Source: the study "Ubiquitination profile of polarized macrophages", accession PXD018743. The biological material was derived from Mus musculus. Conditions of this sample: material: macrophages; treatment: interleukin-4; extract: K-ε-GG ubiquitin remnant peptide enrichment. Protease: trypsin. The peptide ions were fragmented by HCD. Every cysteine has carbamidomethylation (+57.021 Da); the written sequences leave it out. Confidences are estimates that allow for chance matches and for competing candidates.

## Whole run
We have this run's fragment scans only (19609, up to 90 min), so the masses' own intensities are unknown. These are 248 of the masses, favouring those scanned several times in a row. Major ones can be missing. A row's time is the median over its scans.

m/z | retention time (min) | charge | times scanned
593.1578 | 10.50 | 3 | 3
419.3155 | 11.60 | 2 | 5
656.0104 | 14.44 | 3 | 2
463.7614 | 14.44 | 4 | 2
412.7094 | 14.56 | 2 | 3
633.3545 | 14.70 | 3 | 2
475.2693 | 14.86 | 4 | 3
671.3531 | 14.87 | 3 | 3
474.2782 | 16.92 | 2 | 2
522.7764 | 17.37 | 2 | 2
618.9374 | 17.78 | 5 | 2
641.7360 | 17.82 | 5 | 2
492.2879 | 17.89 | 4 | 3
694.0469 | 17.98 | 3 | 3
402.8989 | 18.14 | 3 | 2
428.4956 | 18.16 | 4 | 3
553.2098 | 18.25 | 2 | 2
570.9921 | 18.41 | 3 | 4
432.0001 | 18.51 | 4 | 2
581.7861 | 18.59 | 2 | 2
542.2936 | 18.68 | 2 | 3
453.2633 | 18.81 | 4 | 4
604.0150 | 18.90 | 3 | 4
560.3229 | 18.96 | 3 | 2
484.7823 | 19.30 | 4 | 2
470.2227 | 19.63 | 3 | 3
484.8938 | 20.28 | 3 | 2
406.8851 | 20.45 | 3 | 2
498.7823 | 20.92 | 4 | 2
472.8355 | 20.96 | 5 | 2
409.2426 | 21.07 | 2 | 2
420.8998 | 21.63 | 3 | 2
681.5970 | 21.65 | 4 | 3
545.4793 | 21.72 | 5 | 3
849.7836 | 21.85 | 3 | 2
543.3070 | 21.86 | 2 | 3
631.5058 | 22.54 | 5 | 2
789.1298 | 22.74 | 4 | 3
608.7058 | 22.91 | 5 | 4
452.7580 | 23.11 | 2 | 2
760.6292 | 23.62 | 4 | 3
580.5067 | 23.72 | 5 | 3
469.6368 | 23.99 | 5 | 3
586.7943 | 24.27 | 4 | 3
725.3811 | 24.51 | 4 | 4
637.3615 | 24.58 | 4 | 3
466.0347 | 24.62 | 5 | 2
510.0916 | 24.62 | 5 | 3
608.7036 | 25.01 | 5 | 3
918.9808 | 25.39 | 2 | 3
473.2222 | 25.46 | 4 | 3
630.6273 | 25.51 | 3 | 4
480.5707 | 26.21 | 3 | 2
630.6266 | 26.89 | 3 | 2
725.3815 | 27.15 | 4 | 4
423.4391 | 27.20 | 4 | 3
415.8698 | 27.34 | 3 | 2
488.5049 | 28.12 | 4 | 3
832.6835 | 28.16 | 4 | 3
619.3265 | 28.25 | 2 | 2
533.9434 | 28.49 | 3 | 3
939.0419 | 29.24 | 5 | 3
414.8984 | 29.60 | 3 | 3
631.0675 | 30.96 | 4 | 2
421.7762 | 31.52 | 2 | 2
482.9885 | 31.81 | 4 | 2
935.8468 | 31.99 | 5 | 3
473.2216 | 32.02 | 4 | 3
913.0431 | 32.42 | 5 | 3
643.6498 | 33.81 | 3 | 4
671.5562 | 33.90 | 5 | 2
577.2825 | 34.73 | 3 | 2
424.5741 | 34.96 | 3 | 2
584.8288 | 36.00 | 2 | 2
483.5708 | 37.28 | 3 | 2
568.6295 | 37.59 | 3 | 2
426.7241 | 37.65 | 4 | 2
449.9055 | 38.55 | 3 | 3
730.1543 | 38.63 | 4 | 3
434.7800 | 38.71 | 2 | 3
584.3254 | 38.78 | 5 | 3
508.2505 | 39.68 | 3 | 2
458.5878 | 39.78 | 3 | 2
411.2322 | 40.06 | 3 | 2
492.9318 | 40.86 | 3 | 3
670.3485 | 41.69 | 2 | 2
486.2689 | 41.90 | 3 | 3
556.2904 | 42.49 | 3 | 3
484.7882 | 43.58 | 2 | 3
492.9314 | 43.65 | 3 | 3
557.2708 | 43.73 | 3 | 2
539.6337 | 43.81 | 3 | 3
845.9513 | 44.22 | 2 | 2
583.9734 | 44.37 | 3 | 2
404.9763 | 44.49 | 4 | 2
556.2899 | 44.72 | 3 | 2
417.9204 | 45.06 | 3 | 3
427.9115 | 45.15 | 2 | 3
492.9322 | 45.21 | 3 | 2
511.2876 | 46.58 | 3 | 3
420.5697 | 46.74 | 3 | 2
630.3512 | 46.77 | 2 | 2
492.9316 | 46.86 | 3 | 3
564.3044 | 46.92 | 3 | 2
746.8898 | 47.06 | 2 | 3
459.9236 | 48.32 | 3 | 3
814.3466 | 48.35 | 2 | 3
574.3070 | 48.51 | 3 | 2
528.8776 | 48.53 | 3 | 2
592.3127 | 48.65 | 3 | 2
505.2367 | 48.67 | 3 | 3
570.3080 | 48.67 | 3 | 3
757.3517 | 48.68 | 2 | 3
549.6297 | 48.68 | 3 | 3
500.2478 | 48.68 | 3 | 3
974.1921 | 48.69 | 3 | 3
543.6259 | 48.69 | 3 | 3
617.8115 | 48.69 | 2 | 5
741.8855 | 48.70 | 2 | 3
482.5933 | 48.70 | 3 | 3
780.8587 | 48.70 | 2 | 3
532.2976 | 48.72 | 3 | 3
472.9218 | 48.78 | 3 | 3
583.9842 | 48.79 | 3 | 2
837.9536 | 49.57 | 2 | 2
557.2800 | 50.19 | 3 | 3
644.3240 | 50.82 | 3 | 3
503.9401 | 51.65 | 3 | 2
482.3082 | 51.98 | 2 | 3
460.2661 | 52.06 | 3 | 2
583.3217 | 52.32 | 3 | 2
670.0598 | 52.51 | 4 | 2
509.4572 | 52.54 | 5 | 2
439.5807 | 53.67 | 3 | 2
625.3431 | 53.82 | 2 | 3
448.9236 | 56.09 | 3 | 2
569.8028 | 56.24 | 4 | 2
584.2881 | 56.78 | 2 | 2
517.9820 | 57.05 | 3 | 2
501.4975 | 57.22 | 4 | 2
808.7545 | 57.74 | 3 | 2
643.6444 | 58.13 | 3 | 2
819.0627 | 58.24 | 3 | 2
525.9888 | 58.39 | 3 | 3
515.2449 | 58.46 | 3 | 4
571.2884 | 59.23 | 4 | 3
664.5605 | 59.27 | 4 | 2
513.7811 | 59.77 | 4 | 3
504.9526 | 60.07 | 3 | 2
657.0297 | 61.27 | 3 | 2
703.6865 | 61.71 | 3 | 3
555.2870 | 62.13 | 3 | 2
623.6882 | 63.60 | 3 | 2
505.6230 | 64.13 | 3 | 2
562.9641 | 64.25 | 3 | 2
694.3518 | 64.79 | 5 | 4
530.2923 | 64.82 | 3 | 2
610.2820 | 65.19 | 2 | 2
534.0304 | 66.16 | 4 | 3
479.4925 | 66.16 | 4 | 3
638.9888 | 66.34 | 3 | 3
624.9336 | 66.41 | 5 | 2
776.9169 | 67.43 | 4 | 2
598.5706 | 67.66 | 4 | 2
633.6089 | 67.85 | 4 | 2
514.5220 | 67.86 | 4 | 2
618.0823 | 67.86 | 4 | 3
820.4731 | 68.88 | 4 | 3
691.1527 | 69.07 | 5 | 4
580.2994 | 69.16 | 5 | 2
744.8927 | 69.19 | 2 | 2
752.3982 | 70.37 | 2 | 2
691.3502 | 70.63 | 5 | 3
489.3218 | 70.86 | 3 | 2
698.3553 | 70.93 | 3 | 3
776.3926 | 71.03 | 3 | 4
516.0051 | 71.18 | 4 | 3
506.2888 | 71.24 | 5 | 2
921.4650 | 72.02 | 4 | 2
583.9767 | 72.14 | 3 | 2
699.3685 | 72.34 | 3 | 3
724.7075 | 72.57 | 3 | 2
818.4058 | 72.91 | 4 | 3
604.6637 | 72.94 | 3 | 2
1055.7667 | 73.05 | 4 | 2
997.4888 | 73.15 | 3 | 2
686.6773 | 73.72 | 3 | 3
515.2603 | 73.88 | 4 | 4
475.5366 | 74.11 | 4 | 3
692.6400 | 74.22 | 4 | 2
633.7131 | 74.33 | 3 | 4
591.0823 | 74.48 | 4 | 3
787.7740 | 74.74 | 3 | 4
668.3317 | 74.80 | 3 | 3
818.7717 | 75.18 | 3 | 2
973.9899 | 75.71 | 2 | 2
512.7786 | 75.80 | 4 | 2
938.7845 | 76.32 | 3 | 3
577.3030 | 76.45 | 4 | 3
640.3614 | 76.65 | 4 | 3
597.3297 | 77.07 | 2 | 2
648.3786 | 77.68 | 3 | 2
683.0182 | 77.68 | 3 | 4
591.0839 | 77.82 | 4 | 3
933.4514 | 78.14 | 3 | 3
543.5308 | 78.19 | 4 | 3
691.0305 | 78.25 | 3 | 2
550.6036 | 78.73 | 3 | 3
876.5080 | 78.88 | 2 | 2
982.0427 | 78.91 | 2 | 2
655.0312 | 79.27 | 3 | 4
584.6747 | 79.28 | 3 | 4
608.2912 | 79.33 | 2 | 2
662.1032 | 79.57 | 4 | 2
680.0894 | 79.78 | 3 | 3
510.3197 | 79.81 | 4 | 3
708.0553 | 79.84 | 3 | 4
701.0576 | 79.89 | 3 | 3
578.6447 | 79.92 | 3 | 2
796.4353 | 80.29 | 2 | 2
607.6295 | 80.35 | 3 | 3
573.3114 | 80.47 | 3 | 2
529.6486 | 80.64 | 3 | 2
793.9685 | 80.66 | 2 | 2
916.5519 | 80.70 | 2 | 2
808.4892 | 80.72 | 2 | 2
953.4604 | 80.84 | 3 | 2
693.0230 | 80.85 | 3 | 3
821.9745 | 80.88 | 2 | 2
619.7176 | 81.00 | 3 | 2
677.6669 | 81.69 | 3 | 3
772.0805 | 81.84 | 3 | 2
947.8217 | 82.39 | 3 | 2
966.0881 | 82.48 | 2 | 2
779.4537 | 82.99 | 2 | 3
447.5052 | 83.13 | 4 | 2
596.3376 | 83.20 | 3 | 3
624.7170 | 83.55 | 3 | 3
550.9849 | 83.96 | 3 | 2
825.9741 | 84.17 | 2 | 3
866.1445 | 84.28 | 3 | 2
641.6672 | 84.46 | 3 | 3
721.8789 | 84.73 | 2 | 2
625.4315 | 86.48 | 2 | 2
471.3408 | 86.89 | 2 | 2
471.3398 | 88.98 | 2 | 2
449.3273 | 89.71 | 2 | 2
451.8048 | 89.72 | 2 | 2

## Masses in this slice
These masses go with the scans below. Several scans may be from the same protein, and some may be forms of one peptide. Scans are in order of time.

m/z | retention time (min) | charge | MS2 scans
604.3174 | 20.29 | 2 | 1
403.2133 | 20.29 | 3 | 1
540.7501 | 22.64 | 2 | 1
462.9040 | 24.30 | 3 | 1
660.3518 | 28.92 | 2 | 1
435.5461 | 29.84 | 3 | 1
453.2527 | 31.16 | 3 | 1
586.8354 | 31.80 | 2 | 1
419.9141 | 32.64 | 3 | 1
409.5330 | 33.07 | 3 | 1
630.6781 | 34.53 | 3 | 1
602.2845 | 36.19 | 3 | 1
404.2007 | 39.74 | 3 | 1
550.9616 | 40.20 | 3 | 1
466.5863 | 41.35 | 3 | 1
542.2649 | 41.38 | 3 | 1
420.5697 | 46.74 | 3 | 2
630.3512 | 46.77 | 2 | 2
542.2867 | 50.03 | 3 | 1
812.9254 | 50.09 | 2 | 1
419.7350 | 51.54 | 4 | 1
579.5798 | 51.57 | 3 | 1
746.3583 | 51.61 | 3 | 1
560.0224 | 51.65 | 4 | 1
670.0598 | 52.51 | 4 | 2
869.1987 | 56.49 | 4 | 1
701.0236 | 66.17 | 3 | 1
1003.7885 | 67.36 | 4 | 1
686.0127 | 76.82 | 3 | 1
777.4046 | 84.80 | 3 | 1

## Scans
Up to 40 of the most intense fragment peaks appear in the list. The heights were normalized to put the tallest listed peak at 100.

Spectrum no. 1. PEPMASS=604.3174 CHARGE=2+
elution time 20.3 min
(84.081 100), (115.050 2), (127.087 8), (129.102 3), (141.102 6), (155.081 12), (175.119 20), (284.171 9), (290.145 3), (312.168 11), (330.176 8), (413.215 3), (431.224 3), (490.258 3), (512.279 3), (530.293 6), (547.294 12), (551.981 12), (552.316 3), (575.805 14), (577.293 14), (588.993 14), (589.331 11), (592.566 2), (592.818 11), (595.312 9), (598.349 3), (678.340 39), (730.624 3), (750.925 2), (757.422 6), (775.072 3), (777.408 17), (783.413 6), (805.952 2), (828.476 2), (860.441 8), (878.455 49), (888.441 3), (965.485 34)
Matched peaks: 175.119 y1, 290.145 y2, 490.258 y4, 577.293 y5, 678.340 y6, 777.408 y7, 878.455 y8, 965.485 y9, 330.176 b2, 431.224 b3, 530.293 b4, 860.441 y8-H2O, 312.168 b2-H2O, 413.215 b3-H2O, 512.279 b4-H2O, 595.312 precursor-H2O++
Likeliest peptide: K[+114.0429]STVTSTVDR (prob. 0.99)

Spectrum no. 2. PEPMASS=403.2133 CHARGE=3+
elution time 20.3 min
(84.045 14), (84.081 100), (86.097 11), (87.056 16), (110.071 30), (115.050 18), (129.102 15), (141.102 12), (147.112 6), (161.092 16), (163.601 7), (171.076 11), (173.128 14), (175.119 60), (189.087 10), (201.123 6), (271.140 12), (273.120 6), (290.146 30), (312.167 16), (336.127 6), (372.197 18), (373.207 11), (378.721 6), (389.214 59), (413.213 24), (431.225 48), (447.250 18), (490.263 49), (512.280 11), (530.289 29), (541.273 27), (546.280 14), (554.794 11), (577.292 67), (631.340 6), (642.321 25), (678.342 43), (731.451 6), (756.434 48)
The same neutral mass as scan 1, in a different charge state and at about the same time. The peaks in common include scan 1's b3, b4, y1, y2, y4, y5 and y6.
Matched peaks: 175.119 y1, 290.146 y2, 389.214 y3, 490.263 y4, 577.292 y5, 678.342 y6, 431.225 b3, 530.289 b4, 631.340 b5, 273.120 y2-NH3, 312.167 b2-H2O, 413.213 b3-H2O, 512.280 b4-H2O, 161.092 int(ST-CO), 171.076 int(ST-H2O), 173.128 int(TV-CO), 189.087 int(ST), 201.123 int(TV)
Likeliest peptide: K[+114.0429]STVTSTVDR (prob. 0.99)

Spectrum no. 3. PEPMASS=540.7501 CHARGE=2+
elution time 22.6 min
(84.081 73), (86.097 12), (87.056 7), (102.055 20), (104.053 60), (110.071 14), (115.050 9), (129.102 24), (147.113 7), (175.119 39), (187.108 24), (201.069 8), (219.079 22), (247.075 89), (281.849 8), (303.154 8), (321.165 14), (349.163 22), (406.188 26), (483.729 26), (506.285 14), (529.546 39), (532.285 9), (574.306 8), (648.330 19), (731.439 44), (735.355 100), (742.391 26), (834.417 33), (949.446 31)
Matched peaks: 175.119 y1, 406.188 y3, 648.330 y4, 735.355 y5, 834.417 y6, 949.446 y7, 247.075 b2, 219.079 a2, 187.108 int(VS), 104.053 immonium M
Likeliest peptide: MDVSK[+114.0429]CAR (prob. 0.99)

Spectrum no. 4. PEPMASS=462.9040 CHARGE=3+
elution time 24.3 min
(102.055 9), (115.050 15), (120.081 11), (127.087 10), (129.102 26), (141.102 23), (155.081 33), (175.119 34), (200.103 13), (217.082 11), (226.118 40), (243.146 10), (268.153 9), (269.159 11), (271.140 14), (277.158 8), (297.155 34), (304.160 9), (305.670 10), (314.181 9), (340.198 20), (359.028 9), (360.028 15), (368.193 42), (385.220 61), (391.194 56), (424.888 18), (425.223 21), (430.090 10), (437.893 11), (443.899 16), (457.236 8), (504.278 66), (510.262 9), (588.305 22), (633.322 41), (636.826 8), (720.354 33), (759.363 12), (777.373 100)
Matched peaks: 175.119 y1, 304.160 y2, 391.194 y3, 504.278 y4, 633.322 y5, 720.354 y6, 777.373 y7, 510.262 y8++, 155.081 b2, 226.118 b3, 297.155 b4, 368.193 b5, 305.670 b6++, 759.363 y7-H2O, 127.087 a2, 269.159 a4, 340.198 a5, 200.103 int(GAA), 217.082 int(SE), 271.140 int(GAAA), 314.181 int(AK[+114.0429]), 385.220 int(AAK[+114.0429]), 102.055 immonium E
Likeliest peptide: PGAAAK[+114.0429]GSELSER (prob. 0.99)

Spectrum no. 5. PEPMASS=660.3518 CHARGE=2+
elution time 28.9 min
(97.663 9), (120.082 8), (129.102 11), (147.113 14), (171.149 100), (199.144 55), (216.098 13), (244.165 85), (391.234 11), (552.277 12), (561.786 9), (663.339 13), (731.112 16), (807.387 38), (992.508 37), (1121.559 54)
Matched peaks: 147.113 y1, 244.165 y2, 391.234 y3, 663.339 y6, 992.508 y8, 1121.559 y9, 199.144 b2, 129.102 y1-H2O, 552.277 y9-H2O++, 171.149 a2, 120.082 immonium F
Likeliest peptide: VVESK[+114.0429]NSAFPK (prob. 0.99)

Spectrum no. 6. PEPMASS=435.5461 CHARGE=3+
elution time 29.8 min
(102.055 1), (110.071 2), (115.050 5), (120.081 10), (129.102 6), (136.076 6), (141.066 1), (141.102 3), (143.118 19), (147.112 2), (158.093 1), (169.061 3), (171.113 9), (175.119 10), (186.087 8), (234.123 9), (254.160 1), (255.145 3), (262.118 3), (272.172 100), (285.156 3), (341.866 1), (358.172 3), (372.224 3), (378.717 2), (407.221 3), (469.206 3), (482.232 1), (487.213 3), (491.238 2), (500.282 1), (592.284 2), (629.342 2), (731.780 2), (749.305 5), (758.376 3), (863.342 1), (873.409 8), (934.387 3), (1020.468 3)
Matched peaks: 175.119 y1, 272.172 y2, 629.342 y4, 758.376 y5, 873.409 y6, 1020.468 y7, 171.113 b2, 285.156 b3, 158.093 y1-NH3, 254.160 y2-H2O, 255.145 y2-NH3, 143.118 a2, 186.087 int(AN), 234.123 int(NF-CO), 262.118 int(NF), 358.172 int(K[+114.0429]D), 469.206 int(DEK[+114.0429]-H2O), 487.213 int(DEK[+114.0429]), 102.055 immonium E, 120.081 immonium F
Likeliest peptide: VANFDEK[+114.0429]DPR (prob. 0.99)

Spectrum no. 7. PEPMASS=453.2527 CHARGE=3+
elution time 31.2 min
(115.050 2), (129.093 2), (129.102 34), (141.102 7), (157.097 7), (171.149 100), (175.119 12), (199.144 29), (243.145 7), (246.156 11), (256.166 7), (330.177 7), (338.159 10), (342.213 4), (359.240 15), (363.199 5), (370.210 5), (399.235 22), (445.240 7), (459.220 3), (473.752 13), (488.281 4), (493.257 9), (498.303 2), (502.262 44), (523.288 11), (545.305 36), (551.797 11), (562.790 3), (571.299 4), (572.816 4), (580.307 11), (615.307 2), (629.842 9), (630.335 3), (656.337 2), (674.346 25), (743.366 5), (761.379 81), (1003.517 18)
Matched peaks: 175.119 y1, 246.156 y2, 359.240 y3, 488.281 y4, 545.305 y5, 674.346 y6, 761.379 y7, 1003.517 y8, 502.262 y8++, 551.797 y9++, 580.307 y10++, 629.842 y11++, 199.144 b2, 256.166 b3, 342.213 y3-NH3, 656.337 y6-H2O, 743.366 y7-H2O, 493.257 y8-H2O++, 571.299 y10-H2O++, 171.149 a2, 129.102 int(VG-CO), 157.097 int(VG), 330.177 int(K[+114.0429]S), 399.235 int(GVK[+114.0429]), 459.220 int(K[+114.0429]SE), 498.303 int(VGVK[+114.0429])
Likeliest peptide: VVGVK[+114.0429]SEGEIAR (prob. 0.99)

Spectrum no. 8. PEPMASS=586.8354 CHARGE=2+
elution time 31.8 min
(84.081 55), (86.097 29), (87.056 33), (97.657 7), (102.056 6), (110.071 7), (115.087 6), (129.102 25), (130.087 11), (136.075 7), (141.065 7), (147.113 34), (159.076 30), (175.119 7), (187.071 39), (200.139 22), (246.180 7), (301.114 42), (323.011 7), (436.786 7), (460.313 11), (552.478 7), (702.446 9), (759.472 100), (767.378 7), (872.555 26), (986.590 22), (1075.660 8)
Matched peaks: 147.113 y1, 246.180 y2, 460.313 y4, 702.446 y5, 759.472 y6, 872.555 y7, 436.786 y7++, 986.590 y8, 187.071 b2, 301.114 b3, 129.102 y1-H2O, 130.087 y1-NH3, 159.076 a2, 84.081 immonium K-NH3, 86.097 immonium L/I, 87.056 immonium N, 102.056 immonium E
Likeliest peptide: GENLGK[+114.0429]TIVK (prob. 0.99)

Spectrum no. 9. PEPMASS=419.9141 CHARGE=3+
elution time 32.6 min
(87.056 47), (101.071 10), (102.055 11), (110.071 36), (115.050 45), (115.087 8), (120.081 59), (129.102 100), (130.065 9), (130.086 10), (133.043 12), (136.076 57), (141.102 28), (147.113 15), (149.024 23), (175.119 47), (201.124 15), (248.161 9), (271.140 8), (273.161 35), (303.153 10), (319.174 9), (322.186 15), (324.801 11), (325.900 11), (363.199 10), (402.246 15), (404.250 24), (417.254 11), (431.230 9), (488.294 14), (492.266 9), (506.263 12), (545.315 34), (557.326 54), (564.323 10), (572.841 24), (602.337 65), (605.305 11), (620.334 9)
Matched peaks: 175.119 y1, 417.254 y2, 488.294 y3, 545.315 y4, 273.161 y4++, 602.337 y5, 557.326 b5
Likeliest peptide: KLSIDVGGAK[+114.0429]R (prob. 0.99)

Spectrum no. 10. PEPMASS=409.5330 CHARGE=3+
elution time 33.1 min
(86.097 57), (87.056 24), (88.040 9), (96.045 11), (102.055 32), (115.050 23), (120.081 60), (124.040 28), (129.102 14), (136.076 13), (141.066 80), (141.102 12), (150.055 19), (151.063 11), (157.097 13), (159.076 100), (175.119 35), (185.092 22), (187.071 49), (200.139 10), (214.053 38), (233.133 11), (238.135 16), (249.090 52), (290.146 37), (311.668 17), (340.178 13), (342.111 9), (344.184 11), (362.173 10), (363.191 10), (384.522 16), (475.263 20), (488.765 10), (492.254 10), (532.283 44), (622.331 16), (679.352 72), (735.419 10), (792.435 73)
Matched peaks: 175.119 y1, 290.146 y2, 532.283 y3, 679.352 y4, 340.178 y4++, 792.435 y5, 187.071 b2, 159.076 a2, 249.090 int(TM[+15.9949]), 362.173 int(TM[+15.9949]I), 86.097 immonium L/I, 88.040 immonium D, 102.055 immonium E, 120.081 immonium F
Likeliest peptide: GETM[+15.9949]IFK[+114.0429]DR (prob. 0.99)

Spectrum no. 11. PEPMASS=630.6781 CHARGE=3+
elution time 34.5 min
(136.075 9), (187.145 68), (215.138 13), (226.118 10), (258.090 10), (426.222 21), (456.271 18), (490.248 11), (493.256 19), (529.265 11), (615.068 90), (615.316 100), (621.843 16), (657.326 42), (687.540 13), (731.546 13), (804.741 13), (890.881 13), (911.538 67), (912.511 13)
Matched peaks: 911.538 y9, 456.271 y9++, 657.326 b4, 426.222 b6++, 490.248 b7++
Likeliest peptide: RK[+114.0429]EEPPQPQLANGALK (prob. 0.60)

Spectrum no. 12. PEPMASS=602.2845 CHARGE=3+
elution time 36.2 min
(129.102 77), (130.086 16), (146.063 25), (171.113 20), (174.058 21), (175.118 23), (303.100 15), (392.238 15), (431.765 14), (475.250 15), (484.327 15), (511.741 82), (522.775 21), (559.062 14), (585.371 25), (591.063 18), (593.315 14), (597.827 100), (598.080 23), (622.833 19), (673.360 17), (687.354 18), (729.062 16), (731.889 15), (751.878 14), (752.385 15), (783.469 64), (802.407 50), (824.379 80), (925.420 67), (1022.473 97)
Matched peaks: 175.118 y1, 673.360 y6, 802.407 y7, 522.775 y8++, 622.833 y10++, 687.354 y11++, 751.878 y12++, 174.058 b1, 303.100 b2, 146.063 a1, 752.385 y12++ isotope
Likeliest peptide: [+42.0106]-MEEESIK[+114.0429]EGSEKPR (prob. 0.99)

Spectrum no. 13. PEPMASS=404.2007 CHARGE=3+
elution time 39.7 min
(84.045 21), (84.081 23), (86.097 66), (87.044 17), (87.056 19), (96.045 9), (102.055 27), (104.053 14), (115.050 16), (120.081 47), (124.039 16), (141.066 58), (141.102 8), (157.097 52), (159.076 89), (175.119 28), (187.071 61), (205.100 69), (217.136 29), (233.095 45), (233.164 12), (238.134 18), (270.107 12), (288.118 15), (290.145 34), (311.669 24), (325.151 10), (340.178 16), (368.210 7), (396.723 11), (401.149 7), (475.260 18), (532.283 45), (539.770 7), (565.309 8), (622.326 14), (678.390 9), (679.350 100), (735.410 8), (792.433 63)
Against scan 10, the neutral mass is about 16.00 Da lighter. Recurring here: that scan's b2, y1, y2, y3, y4, y4++ and y5.
Matched peaks: 175.119 y1, 290.145 y2, 532.283 y3, 679.350 y4, 340.178 y4++, 792.433 y5, 396.723 y5++, 187.071 b2, 288.118 b3, 270.107 b3-H2O, 401.149 b4-H2O, 159.076 a2, 205.100 int(TM-CO), 233.095 int(TM), 84.045 immonium E-H2O, 86.097 immonium L/I, 102.055 immonium E, 104.053 immonium M, 120.081 immonium F
Likeliest peptide: GETMIFK[+114.0429]DR (prob. 0.99)

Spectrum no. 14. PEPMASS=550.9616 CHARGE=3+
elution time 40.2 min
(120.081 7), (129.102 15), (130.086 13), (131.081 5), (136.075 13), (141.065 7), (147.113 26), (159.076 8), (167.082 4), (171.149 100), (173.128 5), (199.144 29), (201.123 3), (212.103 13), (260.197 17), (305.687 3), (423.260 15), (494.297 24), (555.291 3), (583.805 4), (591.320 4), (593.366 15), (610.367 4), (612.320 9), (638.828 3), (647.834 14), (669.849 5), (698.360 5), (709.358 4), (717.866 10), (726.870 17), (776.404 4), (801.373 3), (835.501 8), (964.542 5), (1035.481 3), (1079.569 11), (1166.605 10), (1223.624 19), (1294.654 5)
Matched peaks: 147.113 y1, 260.197 y2, 423.260 y3, 494.297 y4, 593.366 y5, 835.501 y6, 964.542 y7, 1079.569 y8, 1166.605 y9, 583.805 y9++, 1223.624 y10, 612.320 y10++, 1294.654 y11, 647.834 y11++, 698.360 y12++, 726.870 y13++, 776.404 y14++, 199.144 b2, 129.102 y1-H2O, 130.086 y1-NH3, 638.828 y11-H2O++, 717.866 y13-H2O++, 171.149 a2, 131.081 int(GT-CO), 141.065 int(GT-H2O), 159.076 int(GT), 136.075 immonium Y
Likeliest peptide: VVGTAGSDEK[+114.0429]VAYLK (prob. 0.99)

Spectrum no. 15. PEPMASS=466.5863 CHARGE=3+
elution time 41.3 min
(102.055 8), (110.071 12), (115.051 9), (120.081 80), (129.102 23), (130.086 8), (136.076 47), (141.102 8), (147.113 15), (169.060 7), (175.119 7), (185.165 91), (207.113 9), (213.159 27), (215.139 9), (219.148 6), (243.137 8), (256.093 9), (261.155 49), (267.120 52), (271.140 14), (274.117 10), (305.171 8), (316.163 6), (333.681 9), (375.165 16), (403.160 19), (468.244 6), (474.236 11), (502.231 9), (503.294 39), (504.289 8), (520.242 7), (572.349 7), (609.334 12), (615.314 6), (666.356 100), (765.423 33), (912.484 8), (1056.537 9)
Matched peaks: 147.113 y1, 261.155 y3, 503.294 y4, 666.356 y5, 333.681 y5++, 765.423 y6, 912.484 y7, 1056.537 y9, 213.159 b2, 129.102 y1-H2O, 130.086 y1-NH3, 468.244 b5-H2O, 615.314 b6-H2O, 185.165 a2, 115.051 int(GG), 102.055 immonium E, 120.081 immonium F, 136.076 immonium Y
Likeliest peptide: VIEGSFVYK[+114.0429]GGK (prob. 0.99)

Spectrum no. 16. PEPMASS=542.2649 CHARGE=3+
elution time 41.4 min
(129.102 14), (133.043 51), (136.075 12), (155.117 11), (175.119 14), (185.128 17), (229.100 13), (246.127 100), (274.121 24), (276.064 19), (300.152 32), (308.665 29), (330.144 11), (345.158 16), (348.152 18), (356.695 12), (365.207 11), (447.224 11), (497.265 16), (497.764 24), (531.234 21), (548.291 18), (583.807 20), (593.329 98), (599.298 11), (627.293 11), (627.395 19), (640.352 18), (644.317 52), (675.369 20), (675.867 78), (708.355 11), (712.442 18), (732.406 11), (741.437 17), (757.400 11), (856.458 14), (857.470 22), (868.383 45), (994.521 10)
Matched peaks: 593.329 y5, 708.355 y6, 868.383 y7, 531.234 b3, 644.317 b4, 757.400 b5, 129.102 y1-H2O, 627.293 b4-NH3, 133.043 a1, 330.144 int(PSY-H2O), 348.152 int(PSY), 447.224 int(PSYV), 136.075 immonium Y
Likeliest peptide: CK[+114.0429]QLICDPSYVK (prob. 0.90)

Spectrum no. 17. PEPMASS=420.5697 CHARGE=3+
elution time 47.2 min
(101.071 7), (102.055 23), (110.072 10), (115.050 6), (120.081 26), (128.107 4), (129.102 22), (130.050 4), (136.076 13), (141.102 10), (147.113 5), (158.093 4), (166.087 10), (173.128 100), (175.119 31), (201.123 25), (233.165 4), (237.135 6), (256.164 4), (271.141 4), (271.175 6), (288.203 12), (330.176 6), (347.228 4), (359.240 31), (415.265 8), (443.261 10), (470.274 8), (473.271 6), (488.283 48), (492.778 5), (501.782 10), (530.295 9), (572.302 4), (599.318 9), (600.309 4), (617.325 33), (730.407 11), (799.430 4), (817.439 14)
Matched peaks: 175.119 y1, 288.203 y2, 359.240 y3, 488.283 y4, 617.325 y5, 730.407 y6, 817.439 y7, 201.123 b2, 443.261 b3, 530.295 b4, 158.093 y1-NH3, 271.175 y2-NH3, 470.274 y4-H2O, 599.318 y5-H2O, 799.430 y7-H2O, 173.128 a2, 415.265 a3, 330.176 int(K[+114.0429]S), 572.302 int(K[+114.0429]SLE), 102.055 immonium E
Likeliest peptide: TVK[+114.0429]SLEEALR (prob. 0.99)

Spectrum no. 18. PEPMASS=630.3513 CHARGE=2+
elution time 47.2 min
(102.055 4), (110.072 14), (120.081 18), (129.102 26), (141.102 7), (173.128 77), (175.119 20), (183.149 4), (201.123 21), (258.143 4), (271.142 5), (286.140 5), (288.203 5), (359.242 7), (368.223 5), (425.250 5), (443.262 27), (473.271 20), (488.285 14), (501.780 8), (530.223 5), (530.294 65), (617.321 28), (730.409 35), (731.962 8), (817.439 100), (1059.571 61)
Same neutral mass as scan 17, at another charge and at about the same time. The peaks in common include that scan's b4, y1, y2, y3, y4, y5, y6 and y7.
Matched peaks: 175.119 y1, 288.203 y2, 359.242 y3, 488.285 y4, 617.321 y5, 730.409 y6, 817.439 y7, 1059.571 y8, 201.123 b2, 443.262 b3, 530.294 b4, 425.250 b3-H2O, 173.128 a2, 102.055 immonium E
Likeliest peptide: TVK[+114.0429]SLEEALR (prob. 0.99)

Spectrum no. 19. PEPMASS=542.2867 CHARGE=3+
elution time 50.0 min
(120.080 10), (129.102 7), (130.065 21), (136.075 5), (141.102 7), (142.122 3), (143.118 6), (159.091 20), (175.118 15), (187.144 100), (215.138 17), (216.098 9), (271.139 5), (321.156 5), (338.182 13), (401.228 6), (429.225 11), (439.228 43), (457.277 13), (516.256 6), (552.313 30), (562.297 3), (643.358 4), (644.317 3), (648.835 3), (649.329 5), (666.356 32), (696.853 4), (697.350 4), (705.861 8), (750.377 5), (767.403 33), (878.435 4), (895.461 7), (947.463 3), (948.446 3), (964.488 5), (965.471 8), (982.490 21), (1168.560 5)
Matched peaks: 175.118 y1, 338.182 y2, 439.228 y3, 552.313 y4, 666.356 y5, 767.403 y6, 895.461 y7, 982.490 y8, 1168.560 y9, 705.861 y10++, 215.138 b2, 457.277 b3, 643.358 b4, 321.156 y2-NH3, 649.329 y5-NH3, 750.377 y6-NH3, 878.435 y7-NH3, 964.488 y8-H2O, 965.471 y8-NH3, 696.853 y10-H2O++, 697.350 y10-NH3++, 187.144 a2, 216.098 int(SQ), 401.228 int(K[+114.0429]W-CO), 429.225 int(K[+114.0429]W), 516.256 int(K[+114.0429]WS), 644.317 int(K[+114.0429]WSQ), 136.075 immonium Y, 159.091 immonium W
Likeliest peptide: TLK[+114.0429]WSQTNLTYR (prob. 0.99)

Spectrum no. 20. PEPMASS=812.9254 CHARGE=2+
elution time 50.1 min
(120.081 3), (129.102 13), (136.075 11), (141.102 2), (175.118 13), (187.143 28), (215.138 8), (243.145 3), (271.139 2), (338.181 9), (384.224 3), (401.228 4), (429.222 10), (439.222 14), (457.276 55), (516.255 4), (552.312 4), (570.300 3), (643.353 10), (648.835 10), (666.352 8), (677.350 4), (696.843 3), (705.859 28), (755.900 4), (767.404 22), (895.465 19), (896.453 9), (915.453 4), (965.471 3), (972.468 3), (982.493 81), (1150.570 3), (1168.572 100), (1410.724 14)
The same neutral mass as scan 19, at another charge and at about the same time. Shared peaks include scan 19's y2, y4, y5, y6, y7, y8, y9 and y10++.
Matched peaks: 175.118 y1, 338.181 y2, 552.312 y4, 666.352 y5, 767.404 y6, 895.465 y7, 982.493 y8, 1168.572 y9, 1410.724 y10, 705.859 y10++, 215.138 b2, 457.276 b3, 643.353 b4, 965.471 y8-NH3, 1150.570 y9-H2O, 187.143 a2, 401.228 int(K[+114.0429]W-CO), 429.222 int(K[+114.0429]W), 516.255 int(K[+114.0429]WS), 136.075 immonium Y
Likeliest peptide: TLK[+114.0429]WSQTNLTYR (prob. 0.99)

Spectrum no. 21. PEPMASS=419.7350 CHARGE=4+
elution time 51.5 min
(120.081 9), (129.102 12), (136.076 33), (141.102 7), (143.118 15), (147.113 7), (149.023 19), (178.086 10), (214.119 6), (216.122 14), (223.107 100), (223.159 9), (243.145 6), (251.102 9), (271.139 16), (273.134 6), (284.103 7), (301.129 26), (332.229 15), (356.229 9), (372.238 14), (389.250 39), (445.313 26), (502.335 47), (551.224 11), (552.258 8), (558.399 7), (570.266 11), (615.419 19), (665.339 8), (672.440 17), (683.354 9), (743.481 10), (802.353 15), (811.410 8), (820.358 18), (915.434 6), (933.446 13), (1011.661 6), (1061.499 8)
Matched peaks: 147.113 y1, 389.250 y2, 502.335 y3, 615.419 y4, 672.440 y5, 743.481 y6, 372.238 y6++, 251.102 b2, 551.224 b4, 820.358 b7, 933.446 b8, 1061.499 b10, 129.102 y1-H2O, 802.353 b7-H2O, 915.434 b8-H2O, 223.107 a2, 273.134 int(YH-CO), 301.129 int(YH), 356.229 int(LK[+114.0429]), 136.076 immonium Y
Likeliest peptide: SYYHPATLAGILK[+114.0429]K (prob. 0.99)

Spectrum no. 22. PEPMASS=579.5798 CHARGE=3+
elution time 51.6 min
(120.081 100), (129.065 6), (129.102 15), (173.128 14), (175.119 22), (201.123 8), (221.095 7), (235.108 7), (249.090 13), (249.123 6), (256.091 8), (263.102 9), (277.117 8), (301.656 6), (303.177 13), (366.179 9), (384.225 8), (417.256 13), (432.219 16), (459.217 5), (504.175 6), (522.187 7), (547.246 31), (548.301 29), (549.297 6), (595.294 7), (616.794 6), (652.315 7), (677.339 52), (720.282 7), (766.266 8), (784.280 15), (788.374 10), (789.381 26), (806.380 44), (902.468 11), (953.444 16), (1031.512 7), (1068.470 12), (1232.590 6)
Matched peaks: 175.119 y1, 417.256 y2, 548.301 y3, 677.339 y4, 806.380 y5, 953.444 y6, 1068.470 y7, 249.090 b2, 522.187 b5, 784.280 b7, 788.374 y5-H2O, 504.175 b5-H2O, 720.282 b7-CH4SO, 766.266 b7-H2O, 221.095 a2, 235.108 int(FD-CO), 249.123 int(EF-CO), 263.102 int(FD), 277.117 int(EF), 120.081 immonium F
Likeliest peptide: M[+15.9949]TGSEFDFEEMK[+114.0429]R (prob. 0.99)

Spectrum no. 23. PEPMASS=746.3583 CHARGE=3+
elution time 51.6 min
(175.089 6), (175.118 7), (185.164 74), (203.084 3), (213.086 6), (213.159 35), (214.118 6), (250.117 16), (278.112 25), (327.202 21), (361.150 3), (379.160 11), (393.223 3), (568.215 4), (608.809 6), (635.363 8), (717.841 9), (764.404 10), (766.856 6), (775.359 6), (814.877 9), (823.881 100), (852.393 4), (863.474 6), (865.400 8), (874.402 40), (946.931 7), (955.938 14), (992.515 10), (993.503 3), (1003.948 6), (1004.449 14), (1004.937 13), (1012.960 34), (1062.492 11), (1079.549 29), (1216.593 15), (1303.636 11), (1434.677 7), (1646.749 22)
Matched peaks: 175.118 y1, 393.223 y3, 635.363 y4, 764.404 y5, 863.474 y6, 992.515 y7, 1079.549 y8, 1216.593 y9, 608.809 y9++, 1303.636 y10, 1434.677 y11, 717.841 y11++, 775.359 y12++, 1646.749 y13, 823.881 y13++, 874.402 y14++, 955.938 y15++, 1012.960 y16++, 1062.492 y17++, 213.159 b2, 327.202 b3, 814.877 y13-H2O++, 865.400 y14-H2O++, 946.931 y15-H2O++, 1003.948 y16-H2O++, 1004.449 b9-NH3, 185.164 a2, 213.086 int(PD), 214.118 int(VN), 250.117 int(NY-CO), 278.112 int(NY), 361.150 int(NYT-H2O), 379.160 int(NYT), 568.215 int(PDMSH)
Likeliest peptide: IVNYTPDMSHSEVEK[+114.0429]AFR (prob. 0.99)

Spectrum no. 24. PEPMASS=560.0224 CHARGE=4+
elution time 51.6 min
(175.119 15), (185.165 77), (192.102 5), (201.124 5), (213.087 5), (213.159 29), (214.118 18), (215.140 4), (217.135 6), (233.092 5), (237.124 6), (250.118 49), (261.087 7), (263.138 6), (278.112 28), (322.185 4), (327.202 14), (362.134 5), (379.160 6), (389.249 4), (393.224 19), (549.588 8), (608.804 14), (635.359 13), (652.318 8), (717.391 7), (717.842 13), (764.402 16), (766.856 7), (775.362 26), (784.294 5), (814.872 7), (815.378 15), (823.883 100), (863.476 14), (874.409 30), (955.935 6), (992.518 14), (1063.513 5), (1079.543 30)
The same neutral mass as scan 23, in a different charge state and at about the same time. Recurring here: scan 23's y7, y8, y9++, y11++, y12++, y13++, y14++ and y15++.
Matched peaks: 175.119 y1, 322.185 y2, 393.224 y3, 635.359 y4, 764.402 y5, 863.476 y6, 992.518 y7, 1079.543 y8, 608.804 y9++, 652.318 y10++, 717.842 y11++, 775.362 y12++, 823.883 y13++, 549.588 y13+++, 874.409 y14++, 955.935 y15++, 213.159 b2, 327.202 b3, 814.872 y13-H2O++, 815.378 y13-NH3++, 185.165 a2, 213.087 int(PD), 214.118 int(VN), 250.118 int(NY-CO), 278.112 int(NY), 379.160 int(NYT)
Likeliest peptide: IVNYTPDMSHSEVEK[+114.0429]AFR (prob. 0.99)

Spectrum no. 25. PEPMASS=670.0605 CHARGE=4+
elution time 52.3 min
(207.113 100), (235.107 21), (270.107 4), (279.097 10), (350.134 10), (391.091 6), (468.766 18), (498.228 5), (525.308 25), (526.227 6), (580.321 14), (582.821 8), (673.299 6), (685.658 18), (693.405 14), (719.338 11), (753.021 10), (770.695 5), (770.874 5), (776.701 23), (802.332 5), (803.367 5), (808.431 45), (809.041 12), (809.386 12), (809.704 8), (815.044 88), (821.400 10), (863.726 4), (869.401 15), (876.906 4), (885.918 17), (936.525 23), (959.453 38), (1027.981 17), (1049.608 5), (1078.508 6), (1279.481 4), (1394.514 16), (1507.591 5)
Matched peaks: 580.321 y3, 693.405 y4, 808.431 y5, 936.525 y6, 468.766 y6++, 1049.608 y7, 525.308 y7++, 582.821 y8++, 770.874 y11++, 821.400 y12++, 885.918 y13++, 959.453 y14++, 1027.981 y15++, 685.658 y15+++, 1078.508 y16++, 719.338 y16+++, 753.021 y17+++, 776.701 y18+++, 815.044 y19+++, 869.401 y20+++, 235.107 b2, 350.134 b3, 876.906 y13-H2O++, 207.113 a2, 279.097 int(YD), 391.091 int(CDD)
Likeliest peptide: AYDATTHFETTCDDIKDIYK[+114.0429]R (prob. 0.99)

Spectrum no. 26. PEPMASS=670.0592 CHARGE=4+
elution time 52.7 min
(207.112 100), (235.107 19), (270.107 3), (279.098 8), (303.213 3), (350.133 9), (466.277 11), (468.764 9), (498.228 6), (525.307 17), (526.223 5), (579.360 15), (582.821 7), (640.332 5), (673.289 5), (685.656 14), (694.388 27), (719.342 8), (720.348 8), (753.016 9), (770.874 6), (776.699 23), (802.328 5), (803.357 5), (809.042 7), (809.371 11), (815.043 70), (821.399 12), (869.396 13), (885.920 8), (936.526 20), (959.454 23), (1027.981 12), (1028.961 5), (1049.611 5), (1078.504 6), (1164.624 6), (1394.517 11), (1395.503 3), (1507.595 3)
Same precursor as scan 25 and at about the same time. A modification may sit on another residue here, which would move the fragments between the two sites. Shared peaks include scan 25's y15++, y15+++, y16++, y16+++, y17+++, y18+++, y19+++ and y20+++.
Matched peaks: 303.213 y2, 466.277 y3, 579.360 y4, 694.388 y5, 936.526 y6, 468.764 y6++, 1049.611 y7, 525.307 y7++, 1164.624 y8, 582.821 y8++, 640.332 y9++, 720.348 y10++, 770.874 y11++, 821.399 y12++, 885.920 y13++, 959.454 y14++, 1027.981 y15++, 685.656 y15+++, 1078.504 y16++, 719.342 y16+++, 753.016 y17+++, 776.699 y18+++, 815.043 y19+++, 869.396 y20+++, 235.107 b2, 350.133 b3, 207.112 a2, 279.098 int(YD)
Likeliest peptide: AYDATTHFETTCDDIK[+114.0429]DIYKR (prob. 0.99)

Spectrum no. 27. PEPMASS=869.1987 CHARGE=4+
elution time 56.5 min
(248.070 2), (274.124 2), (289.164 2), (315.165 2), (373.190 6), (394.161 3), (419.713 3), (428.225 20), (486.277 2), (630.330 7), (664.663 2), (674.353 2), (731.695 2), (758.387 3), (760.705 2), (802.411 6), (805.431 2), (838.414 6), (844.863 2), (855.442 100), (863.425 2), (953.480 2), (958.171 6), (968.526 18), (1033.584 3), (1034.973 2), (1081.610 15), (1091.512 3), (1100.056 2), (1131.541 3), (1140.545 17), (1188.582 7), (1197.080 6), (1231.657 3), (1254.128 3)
Matched peaks: 289.164 y2, 630.330 y5, 758.387 y6, 855.442 y7, 428.225 y7++, 968.526 y8, 1081.610 y9, 373.190 b3, 486.277 b4, 1033.584 b9, 664.663 b17+++, 1140.545 b19++, 760.705 b19+++, 1197.080 b20++, 838.414 y7-NH3, 419.713 y7-NH3++, 1091.512 y19-NH3++, 805.431 b7-H2O, 1131.541 b19-H2O++, 1188.582 b20-NH3++, 248.070 int(SC), 274.124 int(IC)
Likeliest peptide: VICILSHPIK[+114.0429]NTNDANSCQIIIPQNQVNR (prob. 0.90)

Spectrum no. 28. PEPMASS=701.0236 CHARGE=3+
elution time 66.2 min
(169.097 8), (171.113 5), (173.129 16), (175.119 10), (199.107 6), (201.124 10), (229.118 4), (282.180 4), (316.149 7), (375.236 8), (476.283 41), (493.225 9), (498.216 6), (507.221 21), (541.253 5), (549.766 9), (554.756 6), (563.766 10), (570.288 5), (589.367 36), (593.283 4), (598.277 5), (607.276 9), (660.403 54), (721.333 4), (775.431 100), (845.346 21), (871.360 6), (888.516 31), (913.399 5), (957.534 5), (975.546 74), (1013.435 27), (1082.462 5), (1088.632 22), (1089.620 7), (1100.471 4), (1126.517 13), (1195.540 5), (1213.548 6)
Matched peaks: 175.119 y1, 375.236 y3, 476.283 y4, 589.367 y5, 660.403 y6, 775.431 y7, 888.516 y8, 975.546 y9, 1088.632 y10, 199.107 b2, 570.288 b4, 845.346 b6, 1013.435 b8, 507.221 b8++, 1126.517 b9, 563.766 b9++, 1213.548 b10, 607.276 b10++, 721.333 b12++, 957.534 y9-H2O, 498.216 b8-H2O++, 554.756 b9-H2O++, 1195.540 b10-H2O, 598.277 b10-H2O++, 171.113 a2, 169.097 int(PA), 173.129 int(LS-CO), 201.124 int(LS), 229.118 int(LD), 282.180 int(PAL), 316.149 int(SLD)
Likeliest peptide: TPEK[+114.0429]CDPALSLDAITSLR (prob. 0.98)

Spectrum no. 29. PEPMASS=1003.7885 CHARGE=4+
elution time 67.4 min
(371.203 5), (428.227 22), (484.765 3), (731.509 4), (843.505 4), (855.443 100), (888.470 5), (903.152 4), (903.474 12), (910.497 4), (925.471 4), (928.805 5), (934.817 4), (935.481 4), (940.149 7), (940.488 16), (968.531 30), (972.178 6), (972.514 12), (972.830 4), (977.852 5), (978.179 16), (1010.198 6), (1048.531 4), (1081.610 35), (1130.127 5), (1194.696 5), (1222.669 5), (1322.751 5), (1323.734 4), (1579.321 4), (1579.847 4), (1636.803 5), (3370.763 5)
Against scan 27, the neutral mass is about 538.36 Da heavier. Shared peaks include scan 27's y7, y7++, y8 and y9. Shifted by that mass, divided by the ion's charge: that scan's b19+++ to 940.149 (b25+++ here).
Matched peaks: 855.443 y7, 428.227 y7++, 968.531 y8, 484.765 y8++, 1081.610 y9, 1194.696 y10, 1322.751 y11, 935.481 y16++, 843.505 b15++, 940.149 b25+++, 977.852 b26+++, 371.203 y3-NH3, 940.488 b25+++ isotope, 978.179 b26+++ isotope
Likeliest peptide: VGQVIRVICILSHPIKNTNDANSCQIIIPQNQVNR (prob. 0.60)

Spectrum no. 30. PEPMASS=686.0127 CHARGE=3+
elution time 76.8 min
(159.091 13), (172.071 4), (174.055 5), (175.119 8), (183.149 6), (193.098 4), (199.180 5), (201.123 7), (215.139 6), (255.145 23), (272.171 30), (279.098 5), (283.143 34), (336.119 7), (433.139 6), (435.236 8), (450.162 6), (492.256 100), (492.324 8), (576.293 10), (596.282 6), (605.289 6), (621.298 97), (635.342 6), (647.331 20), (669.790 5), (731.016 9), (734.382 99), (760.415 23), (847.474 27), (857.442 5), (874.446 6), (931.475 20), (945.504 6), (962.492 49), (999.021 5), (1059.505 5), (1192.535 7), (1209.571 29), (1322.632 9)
Matched peaks: 175.119 y1, 272.171 y2, 435.236 y3, 492.256 y4, 621.298 y5, 734.382 y6, 847.474 y7, 962.492 y8, 576.293 b3, 647.331 b4, 760.415 b5, 874.446 b6, 931.475 b7, 1209.571 b9, 605.289 b9++, 1322.632 b10, 255.145 y2-NH3, 857.442 b6-NH3, 1192.535 b9-NH3, 596.282 b9-H2O++, 172.071 int(NG), 279.098 int(YD), 336.119 int(GYD), 450.162 int(NGYD), 159.091 immonium W
Likeliest peptide: K[+114.0429]FWALNGYDILEGYPR (prob. 0.99)

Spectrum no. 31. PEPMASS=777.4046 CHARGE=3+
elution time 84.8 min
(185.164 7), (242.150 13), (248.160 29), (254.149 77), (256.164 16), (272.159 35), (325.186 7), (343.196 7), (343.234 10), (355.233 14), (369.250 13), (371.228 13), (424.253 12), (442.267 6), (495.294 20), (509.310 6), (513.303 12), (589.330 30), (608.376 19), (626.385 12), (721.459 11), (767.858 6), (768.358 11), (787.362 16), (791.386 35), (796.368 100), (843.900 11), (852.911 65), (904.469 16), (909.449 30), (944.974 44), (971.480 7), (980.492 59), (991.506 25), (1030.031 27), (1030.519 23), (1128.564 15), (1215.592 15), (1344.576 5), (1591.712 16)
Matched peaks: 248.160 y2, 589.330 y6, 791.386 y8, 904.469 y9, 991.506 y10, 1128.564 y11, 1215.592 y12, 767.858 y14++, 796.368 y15++, 852.911 y16++, 909.449 y17++, 944.974 y18++, 980.492 y19++, 1030.031 y20++, 272.159 b3, 371.228 b4, 442.267 b5, 513.303 b6, 626.385 b7, 343.234 y3-H2O, 787.362 y15-H2O++, 843.900 y16-H2O++, 971.480 y19-H2O++, 254.149 b3-H2O, 424.253 b5-H2O, 495.294 b6-H2O, 608.376 b7-H2O, 721.459 b8-H2O, 242.150 int(VAA), 256.164 int(AAL), 355.233 int(IVAA), 369.250 int(AALL), 768.358 y14++ isotope
Likeliest peptide: GTIVAALLGW[+31.9898]TSHSISDGNGLTK (prob. 0.85)

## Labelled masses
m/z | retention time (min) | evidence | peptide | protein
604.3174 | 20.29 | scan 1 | K[+114.0429]STVTSTVDR | Mmp13
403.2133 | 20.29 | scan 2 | K[+114.0429]STVTSTVDR | Mmp13
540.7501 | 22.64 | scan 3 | MDVSK[+114.0429]CAR | Slc30a5
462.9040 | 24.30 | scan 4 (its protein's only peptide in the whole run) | PGAAAK[+114.0429]GSELSER | Eif2b2 (rests on one peptide)
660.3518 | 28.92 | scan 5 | VVESK[+114.0429]NSAFPK | Ptgr1
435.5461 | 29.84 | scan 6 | VANFDEK[+114.0429]DPR | Gdi2
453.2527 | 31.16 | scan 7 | VVGVK[+114.0429]SEGEIAR | Gdi2
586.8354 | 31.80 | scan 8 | GENLGK[+114.0429]TIVK | Ptgr1
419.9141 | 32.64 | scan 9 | KLSIDVGGAK[+114.0429]R | Slc30a5
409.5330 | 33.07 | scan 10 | GETM[+15.9949]IFK[+114.0429]DR | Mmp13
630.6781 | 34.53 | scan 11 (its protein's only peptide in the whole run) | RK[+114.0429]EEPPQPQLANGALK (uncertain) | Rab5if, if the peptide is right (rests on one peptide)
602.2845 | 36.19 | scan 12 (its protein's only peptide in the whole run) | [+42.0106]-MEEESIK[+114.0429]EGSEKPR | Plekho2 (rests on one peptide)
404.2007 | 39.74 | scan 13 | GETMIFK[+114.0429]DR | Mmp13
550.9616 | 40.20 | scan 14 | VVGTAGSDEK[+114.0429]VAYLK | Ptgr1
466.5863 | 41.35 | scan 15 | VIEGSFVYK[+114.0429]GGK | Gdi2
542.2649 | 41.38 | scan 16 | CK[+114.0429]QLICDPSYVK | Gdi2
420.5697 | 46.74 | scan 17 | TVK[+114.0429]SLEEALR | Ptgr1
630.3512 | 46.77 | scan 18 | TVK[+114.0429]SLEEALR | Ptgr1
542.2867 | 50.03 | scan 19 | TLK[+114.0429]WSQTNLTYR | Mmp13
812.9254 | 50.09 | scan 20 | TLK[+114.0429]WSQTNLTYR | Mmp13
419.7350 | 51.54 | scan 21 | SYYHPATLAGILK[+114.0429]K | Mmp13
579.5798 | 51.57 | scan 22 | M[+15.9949]TGSEFDFEEMK[+114.0429]R | Gdi2
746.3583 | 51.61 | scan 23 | IVNYTPDMSHSEVEK[+114.0429]AFR | Mmp13
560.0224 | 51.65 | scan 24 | IVNYTPDMSHSEVEK[+114.0429]AFR | Mmp13
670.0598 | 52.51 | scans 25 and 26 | AYDATTHFETTCDDIK[+114.0429]DIYKR | Gdi2
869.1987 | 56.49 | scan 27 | VICILSHPIK[+114.0429]NTNDANSCQIIIPQNQVNR | Gdi2
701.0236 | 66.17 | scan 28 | TPEK[+114.0429]CDPALSLDAITSLR | Mmp13
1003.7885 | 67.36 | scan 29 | VGQVIRVICILSHPIKNTNDANSCQIIIPQNQVNR (uncertain) | Gdi2, if the peptide is right
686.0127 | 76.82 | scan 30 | K[+114.0429]FWALNGYDILEGYPR | Mmp13
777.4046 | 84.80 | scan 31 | GTIVAALLGW[+31.9898]TSHSISDGNGLTK | Ptgr1

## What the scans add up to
- Scans 1, 2, 10, 13, 19, 20, 21, 23, 24, 28 and 30: 7 peptides of Collagenase 3 (Mmp13, P33435). These scans cover residues 46-68, 111-140, 281-307 and 354-369 of its 472 residues.
- Scans 3 and 9: 2 peptides of Proton-coupled zinc antiporter SLC30A5 (Slc30a5, Q8R4H9). These scans cover residues 224-234 and 294-301 of its 761 residues.
- Scans 5, 8, 14, 17, 18 and 31: 5 peptides of Prostaglandin reductase 1 (Ptgr1, Q91YR9). These scans cover residues 71-104, 169-183, 195-204 and 319-328 of its 329 residues.
- Scans 6, 7, 15, 16, 22, 25, 26 and 27: 7 peptides of Rab GDP dissociation inhibitor beta (Gdi2, Q61598). These scans cover residues 104-115, 147-156, 265-288, 300-328 and 403-436 of its 445 residues. Scan 29 may belong here too.